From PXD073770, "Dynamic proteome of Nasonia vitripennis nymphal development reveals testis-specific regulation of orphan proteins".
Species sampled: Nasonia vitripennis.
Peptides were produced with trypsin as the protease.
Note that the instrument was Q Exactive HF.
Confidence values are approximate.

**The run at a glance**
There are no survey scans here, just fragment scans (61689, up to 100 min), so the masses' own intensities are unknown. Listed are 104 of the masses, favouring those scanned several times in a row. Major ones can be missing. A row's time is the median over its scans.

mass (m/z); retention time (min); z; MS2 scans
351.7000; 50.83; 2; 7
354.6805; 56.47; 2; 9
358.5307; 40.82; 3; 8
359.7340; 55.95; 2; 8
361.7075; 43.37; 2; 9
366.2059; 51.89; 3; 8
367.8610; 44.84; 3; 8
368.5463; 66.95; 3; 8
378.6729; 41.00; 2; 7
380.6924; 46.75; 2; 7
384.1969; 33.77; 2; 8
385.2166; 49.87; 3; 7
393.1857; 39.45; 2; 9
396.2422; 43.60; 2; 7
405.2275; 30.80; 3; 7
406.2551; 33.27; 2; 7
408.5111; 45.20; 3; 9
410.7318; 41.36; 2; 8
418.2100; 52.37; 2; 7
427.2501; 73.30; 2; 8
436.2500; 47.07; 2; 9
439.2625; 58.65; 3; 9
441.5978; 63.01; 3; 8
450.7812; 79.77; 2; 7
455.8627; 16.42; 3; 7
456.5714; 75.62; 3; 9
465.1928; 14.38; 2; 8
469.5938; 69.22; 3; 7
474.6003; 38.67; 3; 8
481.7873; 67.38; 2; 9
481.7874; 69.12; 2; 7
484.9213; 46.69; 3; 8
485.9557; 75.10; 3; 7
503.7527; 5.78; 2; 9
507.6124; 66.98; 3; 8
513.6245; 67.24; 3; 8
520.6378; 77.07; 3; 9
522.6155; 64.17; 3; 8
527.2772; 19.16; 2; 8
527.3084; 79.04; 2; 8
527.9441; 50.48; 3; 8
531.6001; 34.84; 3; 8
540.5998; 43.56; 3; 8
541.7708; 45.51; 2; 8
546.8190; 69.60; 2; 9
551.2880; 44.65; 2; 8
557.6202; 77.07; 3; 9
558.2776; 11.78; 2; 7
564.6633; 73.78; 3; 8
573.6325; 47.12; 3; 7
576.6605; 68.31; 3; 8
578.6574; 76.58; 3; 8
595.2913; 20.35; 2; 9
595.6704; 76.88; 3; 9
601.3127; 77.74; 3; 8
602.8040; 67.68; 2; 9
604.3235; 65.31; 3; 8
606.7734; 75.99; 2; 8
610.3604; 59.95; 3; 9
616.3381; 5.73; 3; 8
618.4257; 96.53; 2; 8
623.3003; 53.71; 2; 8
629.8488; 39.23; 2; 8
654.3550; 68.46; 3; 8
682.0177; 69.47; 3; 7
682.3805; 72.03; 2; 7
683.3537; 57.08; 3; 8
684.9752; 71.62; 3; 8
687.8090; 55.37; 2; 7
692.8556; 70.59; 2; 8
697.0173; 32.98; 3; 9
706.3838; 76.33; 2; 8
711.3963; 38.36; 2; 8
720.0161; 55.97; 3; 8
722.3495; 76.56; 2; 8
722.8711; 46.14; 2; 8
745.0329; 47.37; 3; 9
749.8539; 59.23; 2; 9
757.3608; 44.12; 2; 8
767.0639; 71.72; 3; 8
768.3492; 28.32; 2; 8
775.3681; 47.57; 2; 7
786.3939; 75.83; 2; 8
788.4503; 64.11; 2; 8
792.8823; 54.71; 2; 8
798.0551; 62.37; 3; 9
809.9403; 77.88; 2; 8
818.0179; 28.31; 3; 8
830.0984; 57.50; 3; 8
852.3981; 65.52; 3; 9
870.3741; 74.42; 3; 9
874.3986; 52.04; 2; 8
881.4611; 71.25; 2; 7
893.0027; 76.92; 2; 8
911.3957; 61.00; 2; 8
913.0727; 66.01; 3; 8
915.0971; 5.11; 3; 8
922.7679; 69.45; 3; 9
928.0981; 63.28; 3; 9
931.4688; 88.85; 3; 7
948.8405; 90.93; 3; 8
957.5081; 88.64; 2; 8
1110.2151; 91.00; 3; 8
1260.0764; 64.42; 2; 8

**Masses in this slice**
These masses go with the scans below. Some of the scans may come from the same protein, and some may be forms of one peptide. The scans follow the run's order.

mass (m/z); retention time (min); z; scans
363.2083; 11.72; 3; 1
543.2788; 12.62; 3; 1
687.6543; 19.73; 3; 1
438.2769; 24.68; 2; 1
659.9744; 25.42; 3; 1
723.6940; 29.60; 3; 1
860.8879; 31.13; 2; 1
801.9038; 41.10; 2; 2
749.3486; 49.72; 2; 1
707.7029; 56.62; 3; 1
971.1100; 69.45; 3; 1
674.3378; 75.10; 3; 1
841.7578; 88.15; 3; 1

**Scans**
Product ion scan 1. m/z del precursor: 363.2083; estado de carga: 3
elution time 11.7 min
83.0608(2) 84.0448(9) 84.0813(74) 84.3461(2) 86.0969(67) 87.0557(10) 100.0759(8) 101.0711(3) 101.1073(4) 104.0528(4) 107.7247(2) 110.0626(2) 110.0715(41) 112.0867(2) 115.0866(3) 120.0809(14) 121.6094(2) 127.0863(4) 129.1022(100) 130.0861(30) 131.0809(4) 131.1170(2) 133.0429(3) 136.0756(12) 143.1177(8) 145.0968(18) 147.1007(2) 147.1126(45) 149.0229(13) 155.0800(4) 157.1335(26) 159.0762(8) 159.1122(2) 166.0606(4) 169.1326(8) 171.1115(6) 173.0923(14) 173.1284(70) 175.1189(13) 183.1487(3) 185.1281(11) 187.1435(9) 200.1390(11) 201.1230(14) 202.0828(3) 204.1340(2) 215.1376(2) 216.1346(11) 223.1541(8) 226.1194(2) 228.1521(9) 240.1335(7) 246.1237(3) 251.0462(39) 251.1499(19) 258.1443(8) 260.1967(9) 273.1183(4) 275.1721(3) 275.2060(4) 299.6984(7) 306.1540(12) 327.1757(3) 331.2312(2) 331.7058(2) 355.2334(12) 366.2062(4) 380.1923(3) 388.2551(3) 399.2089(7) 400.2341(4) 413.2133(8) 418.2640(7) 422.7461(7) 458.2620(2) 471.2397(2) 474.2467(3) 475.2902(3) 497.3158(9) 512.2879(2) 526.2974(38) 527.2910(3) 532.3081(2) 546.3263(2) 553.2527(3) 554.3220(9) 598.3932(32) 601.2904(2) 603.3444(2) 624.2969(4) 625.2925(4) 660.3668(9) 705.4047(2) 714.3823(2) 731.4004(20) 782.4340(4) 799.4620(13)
What each peak is:
129.1022: y1-H2O
84.0813: Imm-K-NH3
86.0969: Imm-L/I
147.1126: y1
130.0861: y1-NH3
731.4004: y7
145.0968: a2
173.0923: b2
216.1346: a3
87.0557: Imm-N
660.3668: y6
84.0448: Imm-E-H2O
422.7461: y8 2+
101.1073: Imm-K
275.2060: y2
155.0800: b2-H2O
366.2062: y7 2+
475.2902: y4
546.3263: y5
458.2620: y9 2+
714.3823: y7-NH3
226.1194: b3-H2O
Proposed peptide: ATAIANAAEKK - high, 99%
Likely interfering peptide: ASKPVANSALK, charge 3, m/z 362.55; its peaks: b2 159.0762, y2 260.1967, y3 331.2312, y4 418.2640, y5 532.3081, y6 603.3444, y8 799.4620

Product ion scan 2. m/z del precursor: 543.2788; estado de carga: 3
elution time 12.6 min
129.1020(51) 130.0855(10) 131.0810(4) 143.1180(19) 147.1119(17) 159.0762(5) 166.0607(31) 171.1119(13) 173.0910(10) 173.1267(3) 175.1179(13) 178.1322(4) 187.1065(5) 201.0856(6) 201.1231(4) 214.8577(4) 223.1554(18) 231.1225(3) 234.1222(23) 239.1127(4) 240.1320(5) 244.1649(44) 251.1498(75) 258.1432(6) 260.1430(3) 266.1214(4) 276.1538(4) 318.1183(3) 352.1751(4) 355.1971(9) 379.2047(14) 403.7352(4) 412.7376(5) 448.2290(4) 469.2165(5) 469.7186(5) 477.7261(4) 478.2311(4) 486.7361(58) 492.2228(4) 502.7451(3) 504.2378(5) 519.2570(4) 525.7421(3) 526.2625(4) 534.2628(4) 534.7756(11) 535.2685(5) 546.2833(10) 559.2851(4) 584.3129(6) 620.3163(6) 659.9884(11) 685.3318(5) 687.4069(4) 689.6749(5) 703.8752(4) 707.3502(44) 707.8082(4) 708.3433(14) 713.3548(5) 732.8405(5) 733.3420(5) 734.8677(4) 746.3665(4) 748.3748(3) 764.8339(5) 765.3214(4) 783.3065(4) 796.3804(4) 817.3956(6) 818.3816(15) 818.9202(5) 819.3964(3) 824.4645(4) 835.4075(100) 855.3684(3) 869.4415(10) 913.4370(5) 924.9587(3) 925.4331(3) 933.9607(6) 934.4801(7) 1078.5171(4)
What each peak is:
129.1020: y1-H2O
147.1119: y1
546.2833: y5
130.0855: y1-NH3
258.1432: b3
159.0762: b2
685.3318: y12 2+
240.1320: b3-H2O
734.8677: y13 2+
519.2570: y14 3+
559.2851: y10 2+
492.2228: b5-H2O
131.0810: a2
276.1538: y2
502.7451: y9 2+
Proposed peptide: ASVDHLSNEKAAQEK at M+1 - medium, 70%

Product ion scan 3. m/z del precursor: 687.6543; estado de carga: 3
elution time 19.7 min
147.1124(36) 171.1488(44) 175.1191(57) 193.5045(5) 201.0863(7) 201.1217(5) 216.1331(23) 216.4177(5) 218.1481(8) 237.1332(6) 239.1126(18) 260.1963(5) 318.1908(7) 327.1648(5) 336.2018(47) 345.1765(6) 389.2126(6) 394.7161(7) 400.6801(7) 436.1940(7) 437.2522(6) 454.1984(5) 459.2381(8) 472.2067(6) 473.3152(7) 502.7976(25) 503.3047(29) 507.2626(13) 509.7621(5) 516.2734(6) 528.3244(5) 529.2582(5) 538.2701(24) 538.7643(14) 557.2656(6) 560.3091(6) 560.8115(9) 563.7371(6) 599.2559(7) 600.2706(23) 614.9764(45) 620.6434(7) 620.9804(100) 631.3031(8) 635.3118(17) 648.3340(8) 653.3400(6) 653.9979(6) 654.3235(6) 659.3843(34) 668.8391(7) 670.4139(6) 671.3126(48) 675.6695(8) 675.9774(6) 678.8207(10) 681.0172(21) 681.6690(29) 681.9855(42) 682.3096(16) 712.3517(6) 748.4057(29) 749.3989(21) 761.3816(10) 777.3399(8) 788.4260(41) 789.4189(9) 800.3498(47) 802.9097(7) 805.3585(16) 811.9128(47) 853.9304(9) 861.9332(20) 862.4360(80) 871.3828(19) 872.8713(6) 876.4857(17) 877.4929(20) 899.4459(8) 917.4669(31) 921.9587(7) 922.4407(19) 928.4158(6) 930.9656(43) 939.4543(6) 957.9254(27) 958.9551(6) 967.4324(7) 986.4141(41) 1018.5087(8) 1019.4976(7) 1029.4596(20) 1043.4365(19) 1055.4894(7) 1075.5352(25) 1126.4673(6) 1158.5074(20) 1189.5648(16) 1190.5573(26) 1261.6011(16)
What each peak is:
671.3126: b6
800.3498: b7
681.9855: p-NH3 3+
986.4141: b9
788.4260: y7
147.1124: y1
659.3843: y6
917.4669: y8
957.9254: b18 2+
1190.5573: y11
1075.5352: y10
538.2701: y10 2+
600.2706: b5
1043.4365: b10
871.3828: b8
1261.6011: y12
1018.5087: y9
631.3031: y12 2+
899.4459: y8-H2O
218.1481: y2
459.2381: y8 2+
436.1940: b8 2+
473.3152: y4
400.6801: b7 2+
394.7161: y7 2+
1126.4673: b11-H2O
872.8713: b16 2+
472.2067: b4
563.7371: b11-H2O 2+
529.2582: y10-H2O 2+
509.7621: y9 2+
454.1984: b4-H2O
201.1217: y2-NH3
Proposed peptide: GREEQAEADGTEEGERVAK - high, 99%
Likely interfering peptide: VVHTTNATDDKKLQSC(cam)LK, charge 3, m/z 686.69; its peaks: y2 260.1963, b3 336.2018, b4 437.2522, y6 748.4057, b9 939.4543

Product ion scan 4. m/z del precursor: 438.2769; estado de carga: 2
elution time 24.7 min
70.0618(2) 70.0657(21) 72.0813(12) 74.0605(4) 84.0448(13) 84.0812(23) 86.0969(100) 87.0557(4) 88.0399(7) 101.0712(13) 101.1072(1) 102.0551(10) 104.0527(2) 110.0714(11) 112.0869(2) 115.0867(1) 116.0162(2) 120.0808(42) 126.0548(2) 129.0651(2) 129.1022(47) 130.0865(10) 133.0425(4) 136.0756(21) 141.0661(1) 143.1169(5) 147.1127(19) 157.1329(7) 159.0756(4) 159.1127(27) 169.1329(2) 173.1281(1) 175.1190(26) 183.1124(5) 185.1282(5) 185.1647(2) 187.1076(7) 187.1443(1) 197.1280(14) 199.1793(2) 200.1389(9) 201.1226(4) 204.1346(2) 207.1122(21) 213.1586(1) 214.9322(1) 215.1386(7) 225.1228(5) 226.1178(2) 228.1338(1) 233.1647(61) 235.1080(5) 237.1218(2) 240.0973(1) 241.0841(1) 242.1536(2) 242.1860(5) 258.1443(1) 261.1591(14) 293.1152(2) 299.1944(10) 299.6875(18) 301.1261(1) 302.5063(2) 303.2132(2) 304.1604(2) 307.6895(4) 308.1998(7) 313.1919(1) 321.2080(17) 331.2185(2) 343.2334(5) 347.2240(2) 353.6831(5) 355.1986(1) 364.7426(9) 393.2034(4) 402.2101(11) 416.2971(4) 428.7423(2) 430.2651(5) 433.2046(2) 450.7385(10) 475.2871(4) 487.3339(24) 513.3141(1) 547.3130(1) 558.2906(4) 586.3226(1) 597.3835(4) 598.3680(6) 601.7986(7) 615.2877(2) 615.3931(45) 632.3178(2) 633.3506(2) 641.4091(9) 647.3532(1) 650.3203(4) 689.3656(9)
What each peak is:
86.0969: Imm-L/I
233.1647: a2
615.3931: y5
120.0808: Imm-F
175.1190: y1
487.3339: y4
84.0812: Imm-K-NH3
299.6875: y5-NH3 2+
261.1591: b2
101.0712: Imm-Q
84.0448: Imm-Q-NH3
364.7426: y6 2+
157.1329: internal-AL-CO
308.1998: y5 2+
598.3680: y5-NH3
185.1282: internal-AL
242.1860: internal-LK
416.2971: y3
303.2132: y2
112.0869: Imm-R-NH3
101.1072: Imm-K
Proposed peptide: FIQALKR - high, 99%

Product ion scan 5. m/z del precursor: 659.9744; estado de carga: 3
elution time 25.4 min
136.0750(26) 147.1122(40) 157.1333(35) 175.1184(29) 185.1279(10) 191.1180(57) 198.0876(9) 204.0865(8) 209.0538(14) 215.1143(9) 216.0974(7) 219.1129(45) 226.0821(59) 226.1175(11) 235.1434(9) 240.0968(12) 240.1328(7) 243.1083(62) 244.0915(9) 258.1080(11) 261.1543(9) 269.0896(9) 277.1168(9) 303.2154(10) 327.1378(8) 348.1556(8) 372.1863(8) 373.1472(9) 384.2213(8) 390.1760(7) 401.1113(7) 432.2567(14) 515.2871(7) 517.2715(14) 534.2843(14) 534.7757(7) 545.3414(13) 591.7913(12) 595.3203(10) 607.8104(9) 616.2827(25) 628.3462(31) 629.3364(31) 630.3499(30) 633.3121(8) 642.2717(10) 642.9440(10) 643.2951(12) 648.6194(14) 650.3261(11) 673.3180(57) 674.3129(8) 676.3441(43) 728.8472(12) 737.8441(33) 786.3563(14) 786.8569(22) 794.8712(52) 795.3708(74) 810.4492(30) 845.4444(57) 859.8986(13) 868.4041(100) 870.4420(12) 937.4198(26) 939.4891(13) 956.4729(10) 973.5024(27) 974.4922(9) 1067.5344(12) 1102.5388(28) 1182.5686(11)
What each peak is:
868.4041: y13 2+
795.3708: y12 2+ M+1
243.1083: b2
226.0821: b2-NH3
673.3180: y10 2+
794.8712: y12 2+
147.1122: y1
737.8441: y11 2+
810.4492: y6
136.0750: Imm-Y
786.8569: y12-NH3 2+ M+1
432.2567: y3
786.3563: y12-NH3 2+
534.2843: y8 2+
859.8986: y13-NH3 2+
545.3414: y4
939.4891: y7
591.7913: y9 2+
728.8472: y11-H2O 2+
1182.5686: y9
373.1472: b3-NH3
215.1143: a2
390.1760: b3
Proposed peptide: NQFNEYDQEHQIREK - high, 99%
Likely interfering peptide: AFEQSQLQQNK, charge 2, m/z 660.83; its peaks: b2 219.1129, y2 261.1543, b3 348.1556, y4 517.2715, y7 845.4444, y8 973.5024, y9 1102.5388

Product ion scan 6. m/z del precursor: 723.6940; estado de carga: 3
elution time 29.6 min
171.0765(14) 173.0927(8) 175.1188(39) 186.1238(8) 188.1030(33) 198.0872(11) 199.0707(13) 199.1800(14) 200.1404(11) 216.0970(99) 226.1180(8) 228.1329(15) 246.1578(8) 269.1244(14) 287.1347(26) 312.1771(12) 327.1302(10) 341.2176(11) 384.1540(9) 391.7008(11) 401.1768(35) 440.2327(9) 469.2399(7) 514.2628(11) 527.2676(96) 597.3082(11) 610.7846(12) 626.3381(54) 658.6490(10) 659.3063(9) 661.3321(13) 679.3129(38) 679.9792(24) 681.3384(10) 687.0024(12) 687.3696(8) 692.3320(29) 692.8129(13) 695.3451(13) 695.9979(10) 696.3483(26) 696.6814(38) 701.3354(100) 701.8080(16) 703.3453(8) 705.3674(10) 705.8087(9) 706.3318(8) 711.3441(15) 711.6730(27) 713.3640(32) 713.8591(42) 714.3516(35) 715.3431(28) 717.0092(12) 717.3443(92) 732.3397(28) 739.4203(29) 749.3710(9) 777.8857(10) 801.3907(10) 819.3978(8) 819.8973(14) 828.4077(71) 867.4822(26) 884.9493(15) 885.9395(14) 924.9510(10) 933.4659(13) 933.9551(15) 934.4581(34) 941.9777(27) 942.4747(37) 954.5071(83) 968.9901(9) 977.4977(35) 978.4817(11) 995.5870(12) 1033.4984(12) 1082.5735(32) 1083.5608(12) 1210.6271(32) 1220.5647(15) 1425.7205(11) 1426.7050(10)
What each peak is:
216.0970: b2
527.2676: y4
954.5071: y8
828.4077: y14 2+
626.3381: y5
713.8591: y12 2+ M+1
175.1188: y1
942.4747: y16 2+ M+1
977.4977: y17 2+
401.1768: b4
188.1030: a2
1210.6271: y10
1082.5735: y9
713.3640: y12 2+
739.4203: y6
941.9777: y16 2+
867.4822: y7
287.1347: b3
228.1329: internal-NI
884.9493: y15 2+
269.1244: b3-H2O
819.8973: y14-NH3 2+
933.4659: y16-NH3 2+
199.0707: b2-NH3
661.3321: y11-NH3 2+
312.1771: y2
341.2176: internal-QLV
514.2628: b5
1425.7205: y12
198.0872: b2-H2O
200.1404: internal-NI-CO
777.8857: y13 2+
384.1540: b4-NH3
440.2327: y3
819.3978: y14-H2O 2+
173.0927: internal-TA
469.2399: y8-NH3 2+
Proposed peptide: NTANITESQQQSQLVSQHR - high, 99%

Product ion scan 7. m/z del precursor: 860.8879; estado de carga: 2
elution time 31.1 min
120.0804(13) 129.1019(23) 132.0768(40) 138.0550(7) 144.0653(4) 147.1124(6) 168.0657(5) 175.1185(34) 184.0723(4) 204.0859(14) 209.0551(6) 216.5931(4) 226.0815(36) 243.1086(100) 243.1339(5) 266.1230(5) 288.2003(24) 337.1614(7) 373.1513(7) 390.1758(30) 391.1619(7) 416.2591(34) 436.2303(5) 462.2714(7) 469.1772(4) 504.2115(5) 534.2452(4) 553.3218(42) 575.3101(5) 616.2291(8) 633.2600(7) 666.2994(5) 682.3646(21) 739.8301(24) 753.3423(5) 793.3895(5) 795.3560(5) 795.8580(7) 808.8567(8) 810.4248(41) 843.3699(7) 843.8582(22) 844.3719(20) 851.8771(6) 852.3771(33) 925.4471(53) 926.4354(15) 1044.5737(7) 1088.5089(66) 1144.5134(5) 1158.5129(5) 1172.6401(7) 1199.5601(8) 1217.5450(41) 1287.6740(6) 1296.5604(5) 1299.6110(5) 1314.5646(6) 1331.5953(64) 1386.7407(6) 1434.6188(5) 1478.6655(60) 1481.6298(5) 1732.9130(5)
Against scan 5, this peptide measures about 257.14 Da lighter. Shared peaks include scan 5's b2 and b3. Shifted by that mass: that scan's y3 to 175.1185 (y1 here), y4 to 288.2003 (y2 here), y6 to 553.3218 (y4 here), y7 to 682.3646 (y5 here), y9 to 925.4471 (y7 here).
What each peak is:
243.1086: b2
1088.5089: y8
1331.5953: y10
1478.6655: y11
925.4471: y7
553.3218: y4
810.4248: y6
1217.5450: y9
226.0815: b2-NH3
175.1185: y1
416.2591: y3
852.3771: p-NH3 2+
390.1758: b3
739.8301: y11 2+
288.2003: y2
682.3646: y5
120.0804: Imm-F
616.2291: b5-NH3
1199.5601: y9-H2O
391.1619: internal-FNE
633.2600: b5
373.1513: b3-NH3
795.8580: y12-NH3 2+ M+1
1314.5646: y10-NH3
851.8771: p-H2O 2+
266.1230: internal-HQ
793.3895: y6-NH3
504.2115: b4
795.3560: y12-NH3 2+
666.2994: y10 2+
Proposed peptide: NQFNEYDQEHQIR - high, 99%

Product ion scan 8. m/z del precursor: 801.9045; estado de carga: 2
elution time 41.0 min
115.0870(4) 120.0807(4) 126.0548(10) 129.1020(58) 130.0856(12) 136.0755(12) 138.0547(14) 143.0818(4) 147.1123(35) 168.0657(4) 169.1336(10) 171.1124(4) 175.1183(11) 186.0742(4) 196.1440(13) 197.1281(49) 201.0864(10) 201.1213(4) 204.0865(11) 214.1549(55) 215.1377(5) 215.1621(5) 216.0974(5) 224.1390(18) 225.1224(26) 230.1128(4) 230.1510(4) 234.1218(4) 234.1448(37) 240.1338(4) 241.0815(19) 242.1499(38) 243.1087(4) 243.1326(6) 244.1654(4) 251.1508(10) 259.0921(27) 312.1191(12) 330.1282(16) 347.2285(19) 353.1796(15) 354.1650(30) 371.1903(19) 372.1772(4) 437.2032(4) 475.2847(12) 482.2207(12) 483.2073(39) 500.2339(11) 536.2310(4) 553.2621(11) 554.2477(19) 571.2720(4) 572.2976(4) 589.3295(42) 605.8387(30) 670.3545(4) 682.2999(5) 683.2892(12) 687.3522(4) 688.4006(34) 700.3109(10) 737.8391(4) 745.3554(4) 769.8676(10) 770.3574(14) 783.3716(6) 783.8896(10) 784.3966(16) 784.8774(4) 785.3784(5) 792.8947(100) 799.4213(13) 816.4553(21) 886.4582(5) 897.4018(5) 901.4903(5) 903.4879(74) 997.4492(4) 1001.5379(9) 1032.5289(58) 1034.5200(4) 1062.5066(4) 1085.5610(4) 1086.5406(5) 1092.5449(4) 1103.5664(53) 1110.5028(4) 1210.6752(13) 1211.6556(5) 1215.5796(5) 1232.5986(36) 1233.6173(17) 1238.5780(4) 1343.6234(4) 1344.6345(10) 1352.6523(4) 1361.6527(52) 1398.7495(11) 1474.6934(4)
What each peak is:
792.8947: p-H2O 2+
903.4879: y8
129.1020: y1-H2O
1032.5289: y9
214.1549: a2
1103.5664: y10
1361.6527: y12
589.3295: y5
483.2073: b4-NH3
242.1499: b2
234.1448: y2
1232.5986: y11
147.1123: y1
688.4006: y6
354.1650: b3-NH3
259.0921: internal-EE
225.1224: b2-NH3
816.4553: y7
347.2285: y3
371.1903: b3
554.2477: b5-NH3
241.0815: internal-EE-H2O
224.1390: b2-H2O
330.1282: internal-EEA
353.1796: b3-H2O
799.4213: y7-NH3
312.1191: internal-EEA-H2O
130.0856: y1-NH3
475.2847: y4
683.2892: b6-NH3
482.2207: b4-H2O
553.2621: b5-H2O
500.2339: b4
1344.6345: y12-NH3
201.0864: internal-EA
700.3109: b6
243.1326: internal-LE
682.2999: b6-H2O
886.4582: y8-NH3
1086.5406: y10-NH3
1215.5796: y11-NH3
216.0974: internal-SQ
215.1377: internal-LE-CO
243.1087: internal-NQ
572.2976: y5-NH3
571.2720: b5
997.4492: b9-NH3
201.1213: internal-LS
372.1772: internal-LEE
1085.5610: y10-H2O
1110.5028: b10-H2O
Proposed peptide: QLEEAESQVNQLSK - high, 99%

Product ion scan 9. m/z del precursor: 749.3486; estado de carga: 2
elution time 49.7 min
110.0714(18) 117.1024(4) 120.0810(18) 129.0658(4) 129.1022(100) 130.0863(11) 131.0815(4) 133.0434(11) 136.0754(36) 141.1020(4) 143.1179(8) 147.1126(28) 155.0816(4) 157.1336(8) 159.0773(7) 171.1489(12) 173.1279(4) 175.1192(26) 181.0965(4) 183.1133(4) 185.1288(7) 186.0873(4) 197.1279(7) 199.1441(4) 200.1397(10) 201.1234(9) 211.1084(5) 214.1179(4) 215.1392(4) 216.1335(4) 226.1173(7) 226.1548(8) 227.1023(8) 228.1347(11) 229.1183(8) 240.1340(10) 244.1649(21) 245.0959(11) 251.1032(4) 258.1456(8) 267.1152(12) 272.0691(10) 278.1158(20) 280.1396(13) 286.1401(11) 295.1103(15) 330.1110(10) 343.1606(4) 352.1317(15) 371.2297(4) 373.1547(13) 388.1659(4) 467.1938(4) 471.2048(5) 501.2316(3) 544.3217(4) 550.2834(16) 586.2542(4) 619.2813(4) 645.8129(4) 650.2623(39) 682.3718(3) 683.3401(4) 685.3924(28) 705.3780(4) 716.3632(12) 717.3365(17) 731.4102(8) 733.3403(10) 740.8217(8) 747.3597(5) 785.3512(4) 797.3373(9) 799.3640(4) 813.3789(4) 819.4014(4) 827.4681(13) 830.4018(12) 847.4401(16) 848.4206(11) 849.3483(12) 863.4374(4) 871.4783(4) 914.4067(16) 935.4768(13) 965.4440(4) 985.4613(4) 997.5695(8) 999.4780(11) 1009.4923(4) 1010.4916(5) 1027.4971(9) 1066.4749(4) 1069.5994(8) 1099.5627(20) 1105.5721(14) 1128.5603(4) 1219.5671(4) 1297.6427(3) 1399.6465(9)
What each peak is:
650.2623: y5
278.1158: y2
120.0810: Imm-F
847.4401: b7
830.4018: b7-NH3
133.0434: Imm-C(cam)
797.3373: y6
216.1335: b2
388.1659: y3-H2O
683.3401: b6-NH3
1219.5671: b10
Proposed peptide: SKEQLNFPM(ox)QC(cam)V at M+1 - low, 45%

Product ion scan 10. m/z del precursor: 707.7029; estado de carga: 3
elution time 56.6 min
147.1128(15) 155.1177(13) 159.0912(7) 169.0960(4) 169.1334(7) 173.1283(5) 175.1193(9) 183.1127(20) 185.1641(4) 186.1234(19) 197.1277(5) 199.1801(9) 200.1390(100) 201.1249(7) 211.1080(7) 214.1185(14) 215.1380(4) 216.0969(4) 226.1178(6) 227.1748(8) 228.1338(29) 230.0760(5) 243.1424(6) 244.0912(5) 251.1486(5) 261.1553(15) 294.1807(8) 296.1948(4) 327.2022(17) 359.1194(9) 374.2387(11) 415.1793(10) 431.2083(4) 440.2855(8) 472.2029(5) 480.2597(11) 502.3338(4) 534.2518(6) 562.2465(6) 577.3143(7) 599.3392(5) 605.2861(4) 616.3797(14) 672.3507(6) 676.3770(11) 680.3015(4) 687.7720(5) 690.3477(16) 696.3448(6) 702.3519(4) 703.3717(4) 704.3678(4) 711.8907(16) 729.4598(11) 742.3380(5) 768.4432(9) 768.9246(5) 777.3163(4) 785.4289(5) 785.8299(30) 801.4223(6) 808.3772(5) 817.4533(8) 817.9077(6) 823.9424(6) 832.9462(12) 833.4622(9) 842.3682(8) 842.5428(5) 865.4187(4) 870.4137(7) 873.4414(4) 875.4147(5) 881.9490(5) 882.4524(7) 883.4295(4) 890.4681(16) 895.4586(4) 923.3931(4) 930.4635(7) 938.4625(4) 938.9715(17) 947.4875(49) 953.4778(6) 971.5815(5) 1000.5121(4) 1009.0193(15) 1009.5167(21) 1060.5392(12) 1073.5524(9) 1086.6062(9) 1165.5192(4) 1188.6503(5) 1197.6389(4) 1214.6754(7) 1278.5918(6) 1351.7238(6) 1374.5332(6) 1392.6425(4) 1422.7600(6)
What each peak is:
200.1390: a2
947.4875: y16 2+
228.1338: b2
938.9715: y16-NH3 2+
711.8907: y12 2+
890.4681: y15 2+
147.1128: y1
261.1553: y2
616.3797: y5
832.9462: y14 2+
676.3770: y11 2+
374.2387: y3
729.4598: y6
199.1801: internal-LI-CO
359.1194: internal-NDE
768.4432: y13 2+
1086.6062: y9
227.1748: internal-LI
1214.6754: y10
211.1080: b2-NH3
882.4524: y15-NH3 2+ M+1
823.9424: y14-H2O 2+
1422.7600: y12
1351.7238: y11
243.1424: y2-H2O
244.0912: internal-QD
472.2029: internal-LNDE
230.0760: internal-ND
971.5815: y8
881.9490: y15-NH3 2+
842.5428: y7
599.3392: y5-NH3
1392.6425: b12
1197.6389: y10-NH3
216.0969: internal-QD-CO
502.3338: y4
865.4187: b15-H2O 2+
703.3717: y12-NH3 2+
Proposed peptide: NLNDEIAHQDELINKLNK - high, 99%
Likely interfering peptide: NVLLLPVGC(cam)GDDGAHSQNEK, charge 3, m/z 708.35; its peaks: b2 214.1185, b3 327.2022, b4 440.2855, y5 605.2861, y13 1374.5332

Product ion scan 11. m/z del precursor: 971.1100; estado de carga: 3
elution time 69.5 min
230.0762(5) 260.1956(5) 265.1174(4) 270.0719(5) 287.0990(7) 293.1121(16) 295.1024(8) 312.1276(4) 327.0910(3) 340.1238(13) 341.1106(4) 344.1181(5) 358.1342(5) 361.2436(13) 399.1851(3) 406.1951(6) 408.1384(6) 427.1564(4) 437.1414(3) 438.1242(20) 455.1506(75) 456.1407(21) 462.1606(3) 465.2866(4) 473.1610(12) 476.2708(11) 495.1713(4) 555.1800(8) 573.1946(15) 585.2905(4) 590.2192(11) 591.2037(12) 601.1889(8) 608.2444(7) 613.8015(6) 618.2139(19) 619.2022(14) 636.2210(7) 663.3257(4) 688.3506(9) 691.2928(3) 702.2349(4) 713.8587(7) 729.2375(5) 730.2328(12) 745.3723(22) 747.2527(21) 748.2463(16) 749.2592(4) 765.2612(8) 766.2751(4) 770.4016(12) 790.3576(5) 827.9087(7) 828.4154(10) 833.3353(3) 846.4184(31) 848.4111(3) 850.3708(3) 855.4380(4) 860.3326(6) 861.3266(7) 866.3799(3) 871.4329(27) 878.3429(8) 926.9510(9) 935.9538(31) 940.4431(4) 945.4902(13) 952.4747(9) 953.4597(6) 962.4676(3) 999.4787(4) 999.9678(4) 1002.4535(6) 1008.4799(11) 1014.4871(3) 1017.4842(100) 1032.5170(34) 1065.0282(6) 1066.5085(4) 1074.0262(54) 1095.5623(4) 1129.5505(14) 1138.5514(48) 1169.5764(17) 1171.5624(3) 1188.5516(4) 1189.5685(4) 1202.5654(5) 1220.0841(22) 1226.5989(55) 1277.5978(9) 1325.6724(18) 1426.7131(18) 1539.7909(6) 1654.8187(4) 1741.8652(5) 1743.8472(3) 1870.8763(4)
What each peak is:
1017.4842: y19 2+
455.1506: b5-H2O
1226.5989: y12
1074.0262: y20 2+
1138.5514: y21 2+
1032.5170: y10
846.4184: y8
935.9538: y18 2+
871.4329: y17 2+
745.3723: y7
1220.0841: y22 2+
456.1407: b5-NH3
747.2527: b7-H2O
618.2139: b6-H2O
1426.7131: y14
1325.6724: y13
1169.5764: y11
293.1121: internal-YE
748.2463: b7-NH3
619.2022: b6-NH3
1129.5505: y21-H2O 2+
945.4902: y9
340.1238: b4-H2O
361.2436: y3
770.4016: y15 2+
473.1610: b5
1008.4799: y19-H2O 2+
476.2708: y4
828.4154: y8-H2O
1277.5978: y23 2+
926.9510: y18-H2O 2+
688.3506: y6
765.2612: b7
878.3429: b8
636.2210: b6
827.9087: y16 2+
861.3266: b8-NH3
713.8587: y14 2+
287.0990: internal-GND
1065.0282: y20-H2O 2+
406.1951: internal-YEI
860.3326: b8-H2O
408.1384: internal-DYE
613.8015: y12 2+
1539.7909: y15
1741.8652: y17
230.0762: internal-ND
344.1181: internal-GGND
358.1342: b4
260.1956: y2
585.2905: y11 2+
1870.8763: y18
495.1713: internal-YESD
1654.8187: y16
265.1174: internal-YE-CO
341.1106: b4-NH3
Proposed peptide: EGGNDYEIYESDLTVGHSVTGPDDTLK - high, 99%

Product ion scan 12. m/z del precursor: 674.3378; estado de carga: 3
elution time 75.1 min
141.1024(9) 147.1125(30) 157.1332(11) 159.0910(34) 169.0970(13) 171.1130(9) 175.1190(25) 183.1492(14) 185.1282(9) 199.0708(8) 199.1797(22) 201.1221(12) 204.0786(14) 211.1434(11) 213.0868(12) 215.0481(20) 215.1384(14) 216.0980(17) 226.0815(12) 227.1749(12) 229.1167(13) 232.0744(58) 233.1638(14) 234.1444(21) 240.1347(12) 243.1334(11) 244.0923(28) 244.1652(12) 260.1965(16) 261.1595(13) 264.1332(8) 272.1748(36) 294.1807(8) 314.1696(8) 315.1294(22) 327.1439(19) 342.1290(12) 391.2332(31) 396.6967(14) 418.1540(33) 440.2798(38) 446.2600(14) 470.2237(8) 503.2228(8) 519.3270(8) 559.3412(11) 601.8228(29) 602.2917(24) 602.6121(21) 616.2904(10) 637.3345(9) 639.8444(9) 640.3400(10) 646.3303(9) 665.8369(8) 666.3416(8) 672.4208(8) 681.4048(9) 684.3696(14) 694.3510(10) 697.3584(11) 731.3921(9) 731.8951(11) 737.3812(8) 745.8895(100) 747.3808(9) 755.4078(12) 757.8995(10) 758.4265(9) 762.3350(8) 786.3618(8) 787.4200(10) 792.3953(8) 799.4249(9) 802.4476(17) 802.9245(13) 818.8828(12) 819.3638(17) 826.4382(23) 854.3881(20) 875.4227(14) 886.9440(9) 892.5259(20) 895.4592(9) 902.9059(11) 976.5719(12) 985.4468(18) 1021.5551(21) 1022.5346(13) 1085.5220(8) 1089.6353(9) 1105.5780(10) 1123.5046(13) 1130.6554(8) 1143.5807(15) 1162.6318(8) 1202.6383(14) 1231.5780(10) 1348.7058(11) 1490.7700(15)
What each peak is:
745.8895: y13 2+
232.0744: b2
159.0910: Imm-W
418.1540: b3
147.1125: y1
1021.5551: y9
260.1965: y2
1490.7700: y13
446.2600: y4
204.0786: a2
342.1290: internal-PDE
559.3412: y5
697.3584: y12 2+
640.3400: y11 2+ M+1
639.8444: y11 2+
737.3812: y13-NH3 2+
672.4208: y6
470.2237: internal-PDEK
Proposed peptide: AC(cam)WIPDEKEGYLLGEIK - high, 99%
Likely interfering peptide: NEAIELGESTNDLLKPFK, charge 3, m/z 673.35; its peaks: b2 244.0923, y2 294.1807, b3 315.1294, y3 391.2332, y4 519.3270, y12 1348.7058

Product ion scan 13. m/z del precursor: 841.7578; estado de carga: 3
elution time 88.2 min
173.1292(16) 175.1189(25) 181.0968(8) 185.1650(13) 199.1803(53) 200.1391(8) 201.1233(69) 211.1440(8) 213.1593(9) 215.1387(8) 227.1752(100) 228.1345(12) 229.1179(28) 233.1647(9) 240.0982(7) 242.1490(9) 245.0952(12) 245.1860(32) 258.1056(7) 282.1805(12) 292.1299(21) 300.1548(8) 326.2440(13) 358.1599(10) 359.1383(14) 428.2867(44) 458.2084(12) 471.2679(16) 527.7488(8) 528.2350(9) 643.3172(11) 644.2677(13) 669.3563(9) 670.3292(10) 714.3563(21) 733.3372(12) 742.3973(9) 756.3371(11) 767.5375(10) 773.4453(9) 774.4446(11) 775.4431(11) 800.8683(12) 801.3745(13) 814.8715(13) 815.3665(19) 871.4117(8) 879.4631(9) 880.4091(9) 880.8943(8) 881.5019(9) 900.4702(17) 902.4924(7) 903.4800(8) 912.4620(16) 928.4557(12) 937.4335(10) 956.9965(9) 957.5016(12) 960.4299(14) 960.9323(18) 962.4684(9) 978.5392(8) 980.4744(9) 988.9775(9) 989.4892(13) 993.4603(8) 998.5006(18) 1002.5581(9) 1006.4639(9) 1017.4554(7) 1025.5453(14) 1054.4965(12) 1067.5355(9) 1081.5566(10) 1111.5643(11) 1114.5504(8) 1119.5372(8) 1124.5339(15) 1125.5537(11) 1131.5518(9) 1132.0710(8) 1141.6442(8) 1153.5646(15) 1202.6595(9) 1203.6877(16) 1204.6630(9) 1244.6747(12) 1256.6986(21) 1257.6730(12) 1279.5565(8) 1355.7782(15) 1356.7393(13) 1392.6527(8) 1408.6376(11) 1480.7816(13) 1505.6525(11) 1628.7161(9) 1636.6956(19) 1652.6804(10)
What each peak is: none
Proposed peptide: unknown

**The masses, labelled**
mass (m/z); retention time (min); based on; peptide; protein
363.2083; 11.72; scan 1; ATAIANAAEKK; Myosin heavy chain, muscle (A0A7M7PYU5)
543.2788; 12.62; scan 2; ASVDHLSNEKAAQEK at M+1 (uncertain); Myosin heavy chain, muscle (A0A7M7PYU5), if the peptide is right
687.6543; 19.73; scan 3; GREEQAEADGTEEGERVAK; Myosin heavy chain, muscle (A0A7M7PYU5)
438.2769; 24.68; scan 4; FIQALKR; Phosphomannomutase (A0A7M7G6T3)
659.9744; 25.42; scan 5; NQFNEYDQEHQIREK; Phosphomannomutase (A0A7M7G6T3)
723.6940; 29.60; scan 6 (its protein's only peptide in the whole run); NTANITESQQQSQLVSQHR; TATA-binding protein-associated factor 172 (A0A7M7H3F1) (rests on one peptide)
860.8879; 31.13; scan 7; NQFNEYDQEHQIR; Phosphomannomutase (A0A7M7G6T3)
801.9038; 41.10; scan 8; QLEEAESQVNQLSK; Myosin heavy chain, muscle (A0A7M7PYU5)
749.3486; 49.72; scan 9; SKEQLNFPM(ox)QC(cam)V at M+1 (only a guess); Phosphomannomutase (A0A7M7G6T3), if the peptide is right
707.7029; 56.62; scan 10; NLNDEIAHQDELINKLNK; Myosin heavy chain, muscle (A0A7M7PYU5)
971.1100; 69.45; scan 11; EGGNDYEIYESDLTVGHSVTGPDDTLK; Phosphomannomutase (A0A7M7G6T3)
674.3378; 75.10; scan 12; AC(cam)WIPDEKEGYLLGEIK; Myosin heavy chain, muscle (A0A7M7PYU5)
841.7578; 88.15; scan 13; not assigned; -

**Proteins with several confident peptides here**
- Scans 1, 3, 8, 10 and 12: 5 peptides of Myosin heavy chain, muscle (A0A7M7PYU5). These scans cover residues 37-53, 368-386, 1036-1053, 1349-1362 and 1494-1504 of its 2022 residues. Scan 2 may belong here too.
- Scans 4, 5, 7 and 11: 4 peptides of Phosphomannomutase (100121864, A0A7M7G6T3). These scans cover residues 142-163 and 211-237 of its 262 residues. Scan 9 may belong here too.